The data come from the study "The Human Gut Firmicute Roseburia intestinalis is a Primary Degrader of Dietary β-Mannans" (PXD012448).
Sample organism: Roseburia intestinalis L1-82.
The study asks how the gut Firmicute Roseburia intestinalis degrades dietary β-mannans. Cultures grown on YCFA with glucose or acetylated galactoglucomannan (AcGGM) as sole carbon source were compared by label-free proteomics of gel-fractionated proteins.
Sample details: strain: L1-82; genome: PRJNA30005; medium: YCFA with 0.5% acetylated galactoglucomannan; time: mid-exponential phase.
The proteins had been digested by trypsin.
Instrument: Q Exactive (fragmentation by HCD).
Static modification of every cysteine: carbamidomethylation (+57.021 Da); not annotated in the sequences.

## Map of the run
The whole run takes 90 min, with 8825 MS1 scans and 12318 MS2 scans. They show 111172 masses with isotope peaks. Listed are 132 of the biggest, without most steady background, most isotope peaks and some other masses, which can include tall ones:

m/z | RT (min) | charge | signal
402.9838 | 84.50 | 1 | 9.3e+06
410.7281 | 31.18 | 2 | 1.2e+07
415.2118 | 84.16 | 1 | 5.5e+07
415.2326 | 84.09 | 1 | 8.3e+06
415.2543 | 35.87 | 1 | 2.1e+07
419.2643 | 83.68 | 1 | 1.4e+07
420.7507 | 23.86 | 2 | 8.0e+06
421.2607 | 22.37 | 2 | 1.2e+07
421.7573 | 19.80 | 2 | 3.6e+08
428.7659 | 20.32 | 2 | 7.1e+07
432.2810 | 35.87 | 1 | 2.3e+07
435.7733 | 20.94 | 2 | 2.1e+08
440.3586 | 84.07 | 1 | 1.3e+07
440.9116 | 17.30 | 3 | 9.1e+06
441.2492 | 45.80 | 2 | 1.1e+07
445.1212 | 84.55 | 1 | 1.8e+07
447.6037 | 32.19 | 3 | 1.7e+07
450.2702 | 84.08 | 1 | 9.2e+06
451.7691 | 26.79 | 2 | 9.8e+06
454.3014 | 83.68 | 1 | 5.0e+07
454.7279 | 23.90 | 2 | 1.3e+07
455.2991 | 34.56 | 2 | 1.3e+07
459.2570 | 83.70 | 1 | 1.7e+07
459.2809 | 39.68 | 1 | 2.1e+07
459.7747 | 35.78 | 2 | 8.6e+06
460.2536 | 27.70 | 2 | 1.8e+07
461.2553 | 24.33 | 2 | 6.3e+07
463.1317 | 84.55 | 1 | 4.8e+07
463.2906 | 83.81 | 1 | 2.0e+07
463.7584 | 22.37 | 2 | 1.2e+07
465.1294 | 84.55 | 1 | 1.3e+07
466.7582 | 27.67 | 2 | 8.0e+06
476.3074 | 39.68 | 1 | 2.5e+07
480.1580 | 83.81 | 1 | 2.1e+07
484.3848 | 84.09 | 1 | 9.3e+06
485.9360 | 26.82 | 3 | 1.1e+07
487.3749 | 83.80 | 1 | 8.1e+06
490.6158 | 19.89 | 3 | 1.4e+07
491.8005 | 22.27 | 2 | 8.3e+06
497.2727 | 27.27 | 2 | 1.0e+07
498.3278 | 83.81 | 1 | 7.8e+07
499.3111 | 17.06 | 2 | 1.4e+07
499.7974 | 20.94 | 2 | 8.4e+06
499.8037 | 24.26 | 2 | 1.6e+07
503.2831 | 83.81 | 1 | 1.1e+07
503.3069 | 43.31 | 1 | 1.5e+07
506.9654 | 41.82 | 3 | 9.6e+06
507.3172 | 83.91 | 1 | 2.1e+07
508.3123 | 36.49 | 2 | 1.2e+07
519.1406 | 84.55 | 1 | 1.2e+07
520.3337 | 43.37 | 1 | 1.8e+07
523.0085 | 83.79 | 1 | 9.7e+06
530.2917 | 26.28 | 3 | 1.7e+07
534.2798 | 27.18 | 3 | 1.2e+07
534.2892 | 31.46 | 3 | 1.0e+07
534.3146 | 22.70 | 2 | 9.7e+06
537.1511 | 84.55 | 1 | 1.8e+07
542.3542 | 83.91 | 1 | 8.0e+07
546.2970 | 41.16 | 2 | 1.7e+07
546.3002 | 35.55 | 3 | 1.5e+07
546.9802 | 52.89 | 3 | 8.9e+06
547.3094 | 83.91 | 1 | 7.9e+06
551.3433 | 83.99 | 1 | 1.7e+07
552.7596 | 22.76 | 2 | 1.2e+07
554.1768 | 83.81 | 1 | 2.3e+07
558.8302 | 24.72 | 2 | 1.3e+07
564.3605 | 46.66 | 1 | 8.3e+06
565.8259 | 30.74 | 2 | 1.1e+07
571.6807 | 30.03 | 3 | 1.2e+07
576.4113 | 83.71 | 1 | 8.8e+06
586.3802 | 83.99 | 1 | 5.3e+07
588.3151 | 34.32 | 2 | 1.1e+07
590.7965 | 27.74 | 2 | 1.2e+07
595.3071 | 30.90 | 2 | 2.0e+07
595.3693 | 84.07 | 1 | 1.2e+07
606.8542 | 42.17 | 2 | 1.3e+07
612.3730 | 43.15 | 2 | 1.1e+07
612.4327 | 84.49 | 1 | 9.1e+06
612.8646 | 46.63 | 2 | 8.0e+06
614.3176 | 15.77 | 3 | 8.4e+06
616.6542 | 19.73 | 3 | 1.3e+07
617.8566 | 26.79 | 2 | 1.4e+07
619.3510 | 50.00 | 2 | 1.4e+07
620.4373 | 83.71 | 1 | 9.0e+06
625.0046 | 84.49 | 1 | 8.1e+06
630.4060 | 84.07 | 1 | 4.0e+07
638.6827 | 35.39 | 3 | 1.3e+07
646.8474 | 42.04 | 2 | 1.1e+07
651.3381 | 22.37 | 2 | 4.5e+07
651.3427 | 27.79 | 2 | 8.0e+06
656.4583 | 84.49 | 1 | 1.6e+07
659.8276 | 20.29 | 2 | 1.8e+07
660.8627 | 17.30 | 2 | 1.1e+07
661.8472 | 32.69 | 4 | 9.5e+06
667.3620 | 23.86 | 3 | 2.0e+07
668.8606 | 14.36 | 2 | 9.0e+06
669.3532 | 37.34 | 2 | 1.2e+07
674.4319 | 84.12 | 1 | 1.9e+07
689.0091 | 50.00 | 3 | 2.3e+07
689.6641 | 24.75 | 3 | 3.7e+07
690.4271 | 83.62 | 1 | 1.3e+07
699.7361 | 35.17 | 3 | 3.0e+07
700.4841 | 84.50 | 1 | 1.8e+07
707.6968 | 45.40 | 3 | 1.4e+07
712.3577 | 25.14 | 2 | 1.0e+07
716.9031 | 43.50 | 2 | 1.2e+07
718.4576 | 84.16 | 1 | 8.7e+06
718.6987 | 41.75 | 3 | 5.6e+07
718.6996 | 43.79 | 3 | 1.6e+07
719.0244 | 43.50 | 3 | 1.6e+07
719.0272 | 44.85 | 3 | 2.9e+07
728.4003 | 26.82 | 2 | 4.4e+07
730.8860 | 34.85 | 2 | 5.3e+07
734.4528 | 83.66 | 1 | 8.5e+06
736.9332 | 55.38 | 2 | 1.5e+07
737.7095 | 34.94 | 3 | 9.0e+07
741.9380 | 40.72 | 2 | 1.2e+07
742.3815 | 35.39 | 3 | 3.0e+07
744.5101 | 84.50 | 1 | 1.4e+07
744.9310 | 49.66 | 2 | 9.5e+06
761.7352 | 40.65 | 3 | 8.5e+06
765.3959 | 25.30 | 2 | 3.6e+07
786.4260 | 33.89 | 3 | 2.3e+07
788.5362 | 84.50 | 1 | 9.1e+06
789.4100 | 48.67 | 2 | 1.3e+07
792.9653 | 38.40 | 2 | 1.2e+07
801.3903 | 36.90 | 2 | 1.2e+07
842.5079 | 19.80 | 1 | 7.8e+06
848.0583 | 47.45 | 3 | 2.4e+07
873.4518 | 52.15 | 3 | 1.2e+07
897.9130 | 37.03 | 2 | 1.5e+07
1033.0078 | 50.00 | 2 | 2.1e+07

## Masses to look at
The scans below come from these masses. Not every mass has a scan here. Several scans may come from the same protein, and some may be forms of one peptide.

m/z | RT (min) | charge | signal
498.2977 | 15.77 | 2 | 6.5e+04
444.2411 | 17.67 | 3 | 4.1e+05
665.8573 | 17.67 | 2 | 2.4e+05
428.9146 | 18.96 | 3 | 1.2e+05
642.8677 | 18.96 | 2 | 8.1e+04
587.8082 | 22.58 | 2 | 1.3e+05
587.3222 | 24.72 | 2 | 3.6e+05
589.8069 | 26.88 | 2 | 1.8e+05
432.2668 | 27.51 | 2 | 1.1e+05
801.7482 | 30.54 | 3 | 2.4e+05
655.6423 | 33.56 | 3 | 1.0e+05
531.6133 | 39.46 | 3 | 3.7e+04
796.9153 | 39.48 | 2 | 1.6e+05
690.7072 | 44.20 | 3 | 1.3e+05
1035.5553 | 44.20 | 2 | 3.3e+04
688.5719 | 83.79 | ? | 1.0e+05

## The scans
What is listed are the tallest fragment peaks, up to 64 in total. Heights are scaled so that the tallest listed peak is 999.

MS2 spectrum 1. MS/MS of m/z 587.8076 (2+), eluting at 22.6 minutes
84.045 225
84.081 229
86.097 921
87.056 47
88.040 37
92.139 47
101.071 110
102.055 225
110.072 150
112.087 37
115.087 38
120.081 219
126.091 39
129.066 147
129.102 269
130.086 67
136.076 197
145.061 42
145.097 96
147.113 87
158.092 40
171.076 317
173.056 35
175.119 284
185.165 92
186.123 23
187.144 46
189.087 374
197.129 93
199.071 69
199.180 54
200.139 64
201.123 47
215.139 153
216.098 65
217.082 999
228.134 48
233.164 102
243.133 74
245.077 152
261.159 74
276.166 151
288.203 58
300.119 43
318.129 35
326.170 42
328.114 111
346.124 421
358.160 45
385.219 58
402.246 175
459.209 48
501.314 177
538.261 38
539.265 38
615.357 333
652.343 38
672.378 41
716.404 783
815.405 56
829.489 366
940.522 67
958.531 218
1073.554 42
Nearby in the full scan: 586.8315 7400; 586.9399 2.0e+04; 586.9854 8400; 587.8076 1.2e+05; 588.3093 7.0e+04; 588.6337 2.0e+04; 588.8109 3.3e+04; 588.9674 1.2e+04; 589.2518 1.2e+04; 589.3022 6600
Peak identities:
y1 175.119
y2 288.203
y3 402.246
y4 501.314
y5 615.357
y6 716.404
y7 829.489
y8 958.531
y9 1073.554
b2 217.082
b3 346.124
b4 459.209
y1-NH3 158.092
y3-NH3 385.219
y8-H2O 940.522
b2-H2O 199.071
b3-H2O 328.114
a2 189.087
a3 318.129
internal LT-CO 187.144
internal LT-H2O 197.129
internal NL-CO 200.139
internal LT 215.139
internal TN 216.098
internal NL 228.134
internal EL 243.133
internal DE 245.077
internal DEL 358.160
imm. E-H2O 84.045
imm. L/I 86.097
imm. N 87.056
imm. D 88.040
imm. E 102.055
imm. R-NH3 112.087
Top hit: TDELTNVNLR
Assignment confidence: 0.99
Other contenders: none

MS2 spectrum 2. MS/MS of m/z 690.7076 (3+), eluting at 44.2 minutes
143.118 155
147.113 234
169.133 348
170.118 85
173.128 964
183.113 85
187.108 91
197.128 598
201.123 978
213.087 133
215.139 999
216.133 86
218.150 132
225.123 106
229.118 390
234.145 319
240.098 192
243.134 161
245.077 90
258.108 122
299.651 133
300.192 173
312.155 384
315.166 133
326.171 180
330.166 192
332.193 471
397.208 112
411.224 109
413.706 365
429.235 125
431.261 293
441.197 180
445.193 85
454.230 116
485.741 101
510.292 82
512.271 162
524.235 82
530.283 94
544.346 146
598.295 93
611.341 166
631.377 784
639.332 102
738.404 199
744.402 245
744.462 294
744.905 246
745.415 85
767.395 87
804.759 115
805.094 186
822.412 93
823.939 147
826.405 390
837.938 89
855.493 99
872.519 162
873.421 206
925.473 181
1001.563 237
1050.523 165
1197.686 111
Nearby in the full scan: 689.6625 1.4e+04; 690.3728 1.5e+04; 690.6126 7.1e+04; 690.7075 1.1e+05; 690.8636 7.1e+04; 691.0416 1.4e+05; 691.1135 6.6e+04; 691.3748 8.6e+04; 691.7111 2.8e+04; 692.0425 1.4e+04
Peak identities:
y1 147.113
y2 218.150
y3 332.193
y4 431.261
y4++ 216.133
y5 544.346
y6 631.377
y7 744.462
y8 872.519
y9 1001.563
y11 1197.686
b2 201.123
b3 300.192
b4 429.235
b5 530.283
b8 873.421
y3-NH3 315.166
y8-NH3 855.493
b2-H2O 183.113
b4-H2O 411.224
b5-H2O 512.271
b6-H2O 611.341
a2 173.128
internal PV-CO 169.133
internal PV 197.128
internal DP 213.087
internal VE 229.118
internal EQ-H2O 240.098
internal ED 245.077
internal EQ 258.108
internal DPV 312.155
internal PVE 326.171
internal VET 330.166
internal VEDP 441.197
internal TVED 445.193
internal PVEQ 454.230
Top hit: TVVETVEDPVEQISLVNAK
Assignment confidence: 0.99
Other contenders: none

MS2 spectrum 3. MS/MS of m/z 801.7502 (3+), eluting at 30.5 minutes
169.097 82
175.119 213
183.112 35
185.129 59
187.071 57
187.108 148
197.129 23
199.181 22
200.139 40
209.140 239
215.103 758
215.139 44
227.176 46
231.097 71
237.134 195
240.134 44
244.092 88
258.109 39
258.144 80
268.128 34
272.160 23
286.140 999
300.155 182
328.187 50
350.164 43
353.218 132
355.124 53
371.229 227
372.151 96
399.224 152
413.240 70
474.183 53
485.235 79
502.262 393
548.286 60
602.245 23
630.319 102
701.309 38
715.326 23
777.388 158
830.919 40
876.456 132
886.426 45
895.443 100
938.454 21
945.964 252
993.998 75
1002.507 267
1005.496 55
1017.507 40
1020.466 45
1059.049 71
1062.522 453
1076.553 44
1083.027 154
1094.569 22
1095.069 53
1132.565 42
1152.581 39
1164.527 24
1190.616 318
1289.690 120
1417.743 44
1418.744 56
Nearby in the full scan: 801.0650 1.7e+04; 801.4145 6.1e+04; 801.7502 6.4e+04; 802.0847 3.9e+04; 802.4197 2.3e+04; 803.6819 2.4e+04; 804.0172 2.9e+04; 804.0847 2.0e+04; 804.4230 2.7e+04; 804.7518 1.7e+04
Peak identities:
y1 175.119
y4 502.262
y5 630.319
y6 777.388
y7 876.456
y8 1005.496
y9 1062.522
y10 1190.616
y11 1289.690
y12 1417.743
y14++ 830.919
y15++ 895.443
y16++ 945.964
y17++ 1002.507
y18++ 1059.049
y19++ 1094.569
b2 215.103
b3 286.140
b4 399.224
y4-NH3 485.235
y17-NH3++ 993.998
b3-H2O 268.128
a2 187.108
a3 258.144
a4 371.229
internal AI 185.129
internal DA 187.071
internal LT-H2O 197.129
internal IL-CO 199.181
internal LT 215.139
internal IL 227.176
internal TE 231.097
internal EN 244.092
internal EQ 258.109
internal DAI 300.155
internal NEQ 372.151
internal DAIL 413.240
internal TENE 474.183
y19++ isotope 1095.069
y12 isotope 1418.744
Top hit: VDAILTENEQVKGEVFQPTER as its M+1 isotope
Assignment confidence: 0.99
Other contenders: none

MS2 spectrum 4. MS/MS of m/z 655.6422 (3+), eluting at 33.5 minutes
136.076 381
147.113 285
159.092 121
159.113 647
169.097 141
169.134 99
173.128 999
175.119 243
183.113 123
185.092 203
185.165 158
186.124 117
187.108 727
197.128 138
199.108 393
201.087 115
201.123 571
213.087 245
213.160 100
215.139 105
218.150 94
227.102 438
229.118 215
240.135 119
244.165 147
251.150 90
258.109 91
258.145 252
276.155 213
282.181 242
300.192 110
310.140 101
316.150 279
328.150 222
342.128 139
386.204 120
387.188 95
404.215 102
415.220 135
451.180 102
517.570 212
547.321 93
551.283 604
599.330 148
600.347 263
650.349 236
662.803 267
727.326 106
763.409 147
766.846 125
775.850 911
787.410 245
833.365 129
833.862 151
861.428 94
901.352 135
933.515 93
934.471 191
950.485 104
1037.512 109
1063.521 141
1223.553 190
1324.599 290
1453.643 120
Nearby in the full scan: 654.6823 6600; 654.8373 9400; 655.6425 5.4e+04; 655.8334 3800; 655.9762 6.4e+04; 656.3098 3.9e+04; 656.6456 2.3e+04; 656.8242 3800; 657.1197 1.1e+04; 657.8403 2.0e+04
Peak identities:
y1 147.113
y2 276.155
y3 404.215
y4 551.283
y5 650.349
y6 787.410
y7 934.471
y8 1063.521
y9 1223.553
y10 1324.599
y10++ 662.803
y11 1453.643
y11++ 727.326
y12++ 775.850
y13++ 833.365
b2 187.108
b3 300.192
b4 415.220
y2-H2O 258.145
y3-H2O 386.204
y3-NH3 387.188
y12-H2O++ 766.846
b2-H2O 169.097
b3-H2O 282.181
a2 159.113
internal SI-CO 173.128
internal SI-H2O 183.113
internal DP-CO 185.092
internal PE-CO 199.108
internal SI 201.123
internal DP 213.087
internal PE 227.102
internal ID 229.118
internal QE 258.109
internal PET-H2O 310.140
internal SID 316.150
internal PET 328.150
internal DPE 342.128
y13++ isotope 833.862
Top hit: VSIDPETCEFHVFQEK
Assignment confidence: 0.99
Other contenders: none

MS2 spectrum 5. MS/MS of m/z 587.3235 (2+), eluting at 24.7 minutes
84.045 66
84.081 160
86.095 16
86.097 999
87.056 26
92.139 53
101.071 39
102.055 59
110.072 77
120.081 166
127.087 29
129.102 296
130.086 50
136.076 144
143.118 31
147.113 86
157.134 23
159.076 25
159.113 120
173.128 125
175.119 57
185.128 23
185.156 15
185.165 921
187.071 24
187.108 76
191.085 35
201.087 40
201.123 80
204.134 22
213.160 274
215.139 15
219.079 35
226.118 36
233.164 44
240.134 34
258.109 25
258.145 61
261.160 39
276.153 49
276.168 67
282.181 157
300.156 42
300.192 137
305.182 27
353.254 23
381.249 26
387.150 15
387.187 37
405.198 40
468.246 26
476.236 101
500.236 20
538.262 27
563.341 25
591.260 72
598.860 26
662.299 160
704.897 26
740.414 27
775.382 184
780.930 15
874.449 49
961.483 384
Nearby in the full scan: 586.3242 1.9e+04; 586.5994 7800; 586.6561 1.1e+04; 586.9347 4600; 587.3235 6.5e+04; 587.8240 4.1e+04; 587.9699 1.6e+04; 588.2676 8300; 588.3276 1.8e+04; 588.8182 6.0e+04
Peak identities:
y1 147.113
y2 276.153
y3 405.198
y4 476.236
y5 591.260
y6 662.299
y7 775.382
y8 874.449
y9 961.483
b2 213.160
b3 300.192
y1-H2O 129.102
y1-NH3 130.086
y2-H2O 258.145
y3-H2O 387.187
b3-H2O 282.181
b4-H2O 381.249
a2 185.165
internal IA-CO 157.134
internal AD-CO 159.076
internal SV-CO 159.113
internal IS-CO 173.128
internal IA 185.128
internal AD 187.071
internal SV 187.108
internal AE 201.087
internal IS 201.123
internal ADA 258.109
internal IAD 300.156
internal ADAE 387.150
imm. E-H2O 84.045
imm. K-NH3 84.081
imm. L/I 86.097
imm. E 102.055
Top hit: VISVIADAEEK
Assignment confidence: 0.99
Other contenders: none

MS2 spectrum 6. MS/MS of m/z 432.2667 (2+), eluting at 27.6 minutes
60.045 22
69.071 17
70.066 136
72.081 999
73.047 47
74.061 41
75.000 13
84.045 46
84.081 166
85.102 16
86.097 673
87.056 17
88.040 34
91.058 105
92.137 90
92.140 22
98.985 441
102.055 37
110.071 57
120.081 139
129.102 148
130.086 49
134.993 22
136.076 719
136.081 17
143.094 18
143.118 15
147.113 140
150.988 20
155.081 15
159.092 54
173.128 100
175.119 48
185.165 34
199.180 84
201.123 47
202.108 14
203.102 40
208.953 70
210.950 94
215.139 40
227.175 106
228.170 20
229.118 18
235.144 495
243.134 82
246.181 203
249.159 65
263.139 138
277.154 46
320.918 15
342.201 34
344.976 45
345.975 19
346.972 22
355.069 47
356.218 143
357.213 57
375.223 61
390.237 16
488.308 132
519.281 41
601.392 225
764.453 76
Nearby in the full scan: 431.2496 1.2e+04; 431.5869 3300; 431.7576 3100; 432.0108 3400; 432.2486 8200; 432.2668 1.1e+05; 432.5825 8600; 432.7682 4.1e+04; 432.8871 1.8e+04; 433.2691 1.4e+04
Peak identities:
y1 147.113
y2 246.181
y3 375.223
y4 488.308
y5 601.392
y6 764.453
b2 263.139
y1-H2O 129.102
y1-NH3 130.086
y2-H2O 228.170
y3-H2O 357.213
a2 235.144
internal IL-CO 199.180
internal EV-CO 201.123
internal LE-CO 215.139
internal IL 227.175
internal EV 229.118
internal LE 243.134
internal YI-CO 249.159
internal YI 277.154
internal LEV 342.201
internal ILE 356.218
internal YIL 390.237
internal YILE 519.281
imm. V 72.081
imm. E-H2O 84.045
imm. K-NH3 84.081
imm. L/I 86.097
imm. E 102.055
imm. Y 136.076
Top hit: VYILEVK
Assignment confidence: 0.99
Other contenders: none

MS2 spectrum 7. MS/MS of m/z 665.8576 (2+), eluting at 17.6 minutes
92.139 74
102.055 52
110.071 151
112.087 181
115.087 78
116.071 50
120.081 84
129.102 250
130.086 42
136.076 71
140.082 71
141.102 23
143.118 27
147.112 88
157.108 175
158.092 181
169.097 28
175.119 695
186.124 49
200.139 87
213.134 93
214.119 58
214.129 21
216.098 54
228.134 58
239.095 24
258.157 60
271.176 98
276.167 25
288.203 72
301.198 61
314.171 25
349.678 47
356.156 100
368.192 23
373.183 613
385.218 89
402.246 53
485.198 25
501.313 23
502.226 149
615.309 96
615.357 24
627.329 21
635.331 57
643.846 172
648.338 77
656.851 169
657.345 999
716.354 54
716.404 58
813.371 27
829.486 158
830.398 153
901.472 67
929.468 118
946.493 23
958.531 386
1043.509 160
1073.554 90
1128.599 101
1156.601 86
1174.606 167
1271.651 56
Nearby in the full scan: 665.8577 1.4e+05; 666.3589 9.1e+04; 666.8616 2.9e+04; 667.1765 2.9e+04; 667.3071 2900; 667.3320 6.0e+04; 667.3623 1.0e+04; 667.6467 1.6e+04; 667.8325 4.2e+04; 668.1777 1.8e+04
Compared with scan 1, this peptide measures about 156.10 Da heavier. Shared peaks include scan 1's y2, y3, y4, y5, y6, y7, y8 and y9. Shifted by that mass: scan 1's b2 to 373.183 (b3 here), b3 to 502.226 (b4 here), b4 to 615.309 (b5 here).
Peak identities:
y1 175.119
y2 288.203
y3 402.246
y4 501.313
y5 615.357
y6 716.404
y7 829.486
y8 958.531
y9 1073.554
y10 1174.606
b2 258.157
b3 373.183
b4 502.226
b5 615.309
b6 716.354
b7 830.398
b8 929.468
b9 1043.509
b10 1156.601
y1-H2O 157.108
y1-NH3 158.092
y2-NH3 271.176
y3-NH3 385.218
b3-NH3 356.156
b4-NH3 485.198
b6-H2O++ 349.678
b7-NH3 813.371
a8 901.472
a10 1128.599
parent-H2O++ 656.851
parent-NH3++ 657.345
internal NV-CO 186.124
internal NL-CO 200.139
internal NV 214.119
internal TN 216.098
internal NL 228.134
imm. E 102.055
imm. R-NH3 112.087
Top hit: RTDELTNVNLR
Assignment confidence: 0.99
Other contenders: none

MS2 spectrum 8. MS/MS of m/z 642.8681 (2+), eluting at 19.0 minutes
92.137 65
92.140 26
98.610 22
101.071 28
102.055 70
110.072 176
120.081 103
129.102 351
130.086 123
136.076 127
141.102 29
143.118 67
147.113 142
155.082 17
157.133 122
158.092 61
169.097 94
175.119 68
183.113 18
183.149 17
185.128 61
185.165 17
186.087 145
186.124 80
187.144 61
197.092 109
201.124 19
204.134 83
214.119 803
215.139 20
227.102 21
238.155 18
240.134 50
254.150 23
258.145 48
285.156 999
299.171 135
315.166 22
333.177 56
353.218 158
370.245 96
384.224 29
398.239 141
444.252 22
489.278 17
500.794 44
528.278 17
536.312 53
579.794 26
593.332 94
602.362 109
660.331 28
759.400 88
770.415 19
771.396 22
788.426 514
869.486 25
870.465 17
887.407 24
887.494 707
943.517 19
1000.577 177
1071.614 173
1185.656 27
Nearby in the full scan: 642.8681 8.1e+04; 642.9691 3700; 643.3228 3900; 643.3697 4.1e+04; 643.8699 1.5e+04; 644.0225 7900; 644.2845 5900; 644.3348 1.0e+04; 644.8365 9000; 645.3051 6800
Peak identities:
y1 147.113
y3 333.177
y4 489.278
y5 602.362
y7 788.426
y8 887.494
y8++ 444.252
y9 1000.577
y9++ 500.794
y10 1071.614
y10++ 536.312
y11 1185.656
y11++ 593.332
b2 214.119
b3 285.156
b4 398.239
y1-H2O 129.102
y1-NH3 130.086
y2-H2O 258.145
y3-H2O 315.166
y7-H2O 770.415
y7-NH3 771.396
y8-H2O 869.486
y8-NH3 870.465
b2-NH3 197.092
a2 186.124
a4 370.245
internal AI-CO 157.133
internal NA-CO 158.092
internal AI 185.128
internal NA 186.087
internal NAI 299.171
imm. E 102.055
Top hit: VNAIVGELRGEK
Assignment confidence: 0.99
Other contenders: none

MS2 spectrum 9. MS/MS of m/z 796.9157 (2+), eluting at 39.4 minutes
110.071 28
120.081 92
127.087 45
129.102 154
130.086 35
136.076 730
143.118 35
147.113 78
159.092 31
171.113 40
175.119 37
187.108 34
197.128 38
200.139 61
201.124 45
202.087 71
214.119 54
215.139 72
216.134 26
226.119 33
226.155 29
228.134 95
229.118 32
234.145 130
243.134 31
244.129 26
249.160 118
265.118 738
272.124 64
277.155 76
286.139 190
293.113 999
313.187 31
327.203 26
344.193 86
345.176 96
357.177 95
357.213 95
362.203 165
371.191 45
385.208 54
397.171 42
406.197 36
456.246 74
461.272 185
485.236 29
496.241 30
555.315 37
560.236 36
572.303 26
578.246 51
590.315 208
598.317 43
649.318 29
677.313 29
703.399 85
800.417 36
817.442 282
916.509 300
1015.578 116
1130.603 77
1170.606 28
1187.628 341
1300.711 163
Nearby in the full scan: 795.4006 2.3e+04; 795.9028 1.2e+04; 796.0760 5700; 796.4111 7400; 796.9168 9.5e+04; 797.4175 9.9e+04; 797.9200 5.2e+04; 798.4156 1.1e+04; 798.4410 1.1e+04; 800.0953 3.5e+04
Peak identities:
y1 147.113
y2 234.145
y3 362.203
y4 461.272
y5 590.315
y6 703.399
y7 817.442
y8 916.509
y9 1015.578
y10 1130.603
y11 1187.628
y12 1300.711
b2 293.113
b3 406.197
b5 578.246
b6 677.313
y1-H2O 129.102
y1-NH3 130.086
y2-H2O 216.134
y3-H2O 344.193
y3-NH3 345.176
y5-H2O 572.303
y7-NH3 800.417
y11-NH3 1170.606
b5-H2O 560.236
a2 265.118
a6 649.318
internal IG-CO 143.118
internal IG 171.113
internal NI-CO 200.139
internal EV-CO 201.124
internal VN 214.119
internal EI-CO 215.139
internal NI 228.134
internal EV 229.118
internal EI 243.134
internal GDV 272.124
internal IGD 286.139
internal VVN 313.187
internal VNI 327.203
internal NIE 357.177
internal GDVV 371.191
internal IGDV 385.208
internal VNIE 456.246
imm. Y 136.076
Top hit: YEIGDVVNIEVQSK
Assignment confidence: 0.99
Other contenders: none

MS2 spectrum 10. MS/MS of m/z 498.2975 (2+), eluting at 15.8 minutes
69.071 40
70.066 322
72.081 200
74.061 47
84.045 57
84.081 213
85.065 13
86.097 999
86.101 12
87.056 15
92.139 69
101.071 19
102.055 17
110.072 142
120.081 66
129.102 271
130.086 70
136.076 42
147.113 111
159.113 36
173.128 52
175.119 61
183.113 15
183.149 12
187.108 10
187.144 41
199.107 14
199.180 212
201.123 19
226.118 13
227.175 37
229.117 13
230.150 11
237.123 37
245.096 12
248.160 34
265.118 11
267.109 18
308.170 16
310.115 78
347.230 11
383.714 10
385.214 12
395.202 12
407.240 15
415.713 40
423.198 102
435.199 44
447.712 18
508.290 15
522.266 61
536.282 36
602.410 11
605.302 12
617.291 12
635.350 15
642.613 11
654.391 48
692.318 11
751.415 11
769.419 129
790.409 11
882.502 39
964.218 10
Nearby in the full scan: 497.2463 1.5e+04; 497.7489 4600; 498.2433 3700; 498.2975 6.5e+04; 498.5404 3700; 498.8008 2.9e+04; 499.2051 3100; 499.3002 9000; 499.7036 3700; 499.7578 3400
Peak identities:
y1 147.113
y2 248.160
y3 347.230
y6 654.391
y7 769.419
y7++ 385.214
y8 882.502
b2 227.175
b5 536.282
y1-H2O 129.102
y1-NH3 130.086
y2-H2O 230.150
y7-H2O 751.415
a2 199.180
a5 508.290
internal VT-CO 173.128
internal VT-H2O 183.113
internal VT 201.123
internal ID 229.117
internal GHL 308.170
internal DGH 310.115
internal GHLV 407.240
internal IDGH 423.198
imm. V 72.081
imm. T 74.061
imm. K-NH3 84.081
imm. L/I 86.097
imm. H 110.072
Top hit: IIDGHLVTK
Assignment confidence: 0.99
Other contenders: none

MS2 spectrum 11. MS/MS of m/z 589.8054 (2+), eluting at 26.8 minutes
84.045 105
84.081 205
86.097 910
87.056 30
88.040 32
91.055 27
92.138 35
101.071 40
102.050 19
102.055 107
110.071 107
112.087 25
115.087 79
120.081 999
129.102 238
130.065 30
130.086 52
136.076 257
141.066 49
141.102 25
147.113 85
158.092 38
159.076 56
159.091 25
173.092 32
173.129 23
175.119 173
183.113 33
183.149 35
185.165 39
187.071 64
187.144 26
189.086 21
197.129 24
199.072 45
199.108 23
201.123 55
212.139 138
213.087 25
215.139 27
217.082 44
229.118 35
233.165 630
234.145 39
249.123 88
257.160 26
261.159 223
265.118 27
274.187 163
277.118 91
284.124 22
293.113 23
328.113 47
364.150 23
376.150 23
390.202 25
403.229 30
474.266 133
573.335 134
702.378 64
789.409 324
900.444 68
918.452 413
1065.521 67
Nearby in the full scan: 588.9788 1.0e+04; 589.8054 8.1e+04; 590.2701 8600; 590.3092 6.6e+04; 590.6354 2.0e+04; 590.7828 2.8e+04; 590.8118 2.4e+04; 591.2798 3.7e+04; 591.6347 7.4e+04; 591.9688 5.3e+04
Peak identities:
y1 175.119
y2 274.187
y3 403.229
y4 474.266
y5 573.335
y6 702.378
y7 789.409
y8 918.452
y9 1065.521
b2 261.159
b3 390.202
y1-NH3 158.092
y2-NH3 257.160
y8-H2O 900.444
a2 233.165
internal ES-CO 189.086
internal ES-H2O 199.072
internal EV-CO 201.123
internal ES 217.082
internal EV 229.118
internal FE-CO 249.123
internal FE 277.118
internal FES 364.150
imm. E-H2O 84.045
imm. L/I 86.097
imm. E 102.055
imm. R-NH3 112.087
imm. F 120.081
Top hit: LFESEVAEVR
Assignment confidence: 0.99
Other contenders: none

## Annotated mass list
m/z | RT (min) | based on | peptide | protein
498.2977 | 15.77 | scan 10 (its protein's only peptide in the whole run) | IIDGHLVTK | cobJ (rests on one peptide)
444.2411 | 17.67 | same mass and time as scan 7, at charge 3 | RTDELTNVNLR | Butyryl-CoA:acetate CoA-transferase (C7GB37)
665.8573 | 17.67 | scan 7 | RTDELTNVNLR | Butyryl-CoA:acetate CoA-transferase (C7GB37)
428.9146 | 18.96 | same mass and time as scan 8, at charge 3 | VNAIVGELRGEK | nusA
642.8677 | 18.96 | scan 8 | VNAIVGELRGEK | nusA
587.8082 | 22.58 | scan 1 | TDELTNVNLR | Butyryl-CoA:acetate CoA-transferase (C7GB37)
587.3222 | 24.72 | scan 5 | VISVIADAEEK | nusA
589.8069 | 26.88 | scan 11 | LFESEVAEVR | nusA
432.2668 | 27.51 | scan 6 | VYILEVK | nusA
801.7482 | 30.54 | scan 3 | VDAILTENEQVKGEVFQPTER as its M+1 isotope | nusA
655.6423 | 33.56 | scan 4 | VSIDPETCEFHVFQEK | nusA
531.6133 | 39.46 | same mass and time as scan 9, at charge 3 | YEIGDVVNIEVQSK | nusA
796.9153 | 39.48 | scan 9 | YEIGDVVNIEVQSK | nusA
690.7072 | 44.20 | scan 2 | TVVETVEDPVEQISLVNAK | nusA
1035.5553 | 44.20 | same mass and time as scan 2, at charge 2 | TVVETVEDPVEQISLVNAK | nusA
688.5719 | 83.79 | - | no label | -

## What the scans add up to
- Scans 1 and 7: 2 peptides of Butyryl-CoA:acetate CoA-transferase (ROSINTL182_07121, C7GB37). These scans cover residues 57-67 of its 458 residues.
- Scans 2, 3, 4, 5, 6, 8, 9 and 11: 8 peptides of Transcription termination/antitermination protein NusA (nusA, C7GDL0). These scans cover residues 66-100, 106-119, 176-196, 199-205, 226-235, 277-288 and 311-321 of its 425 residues.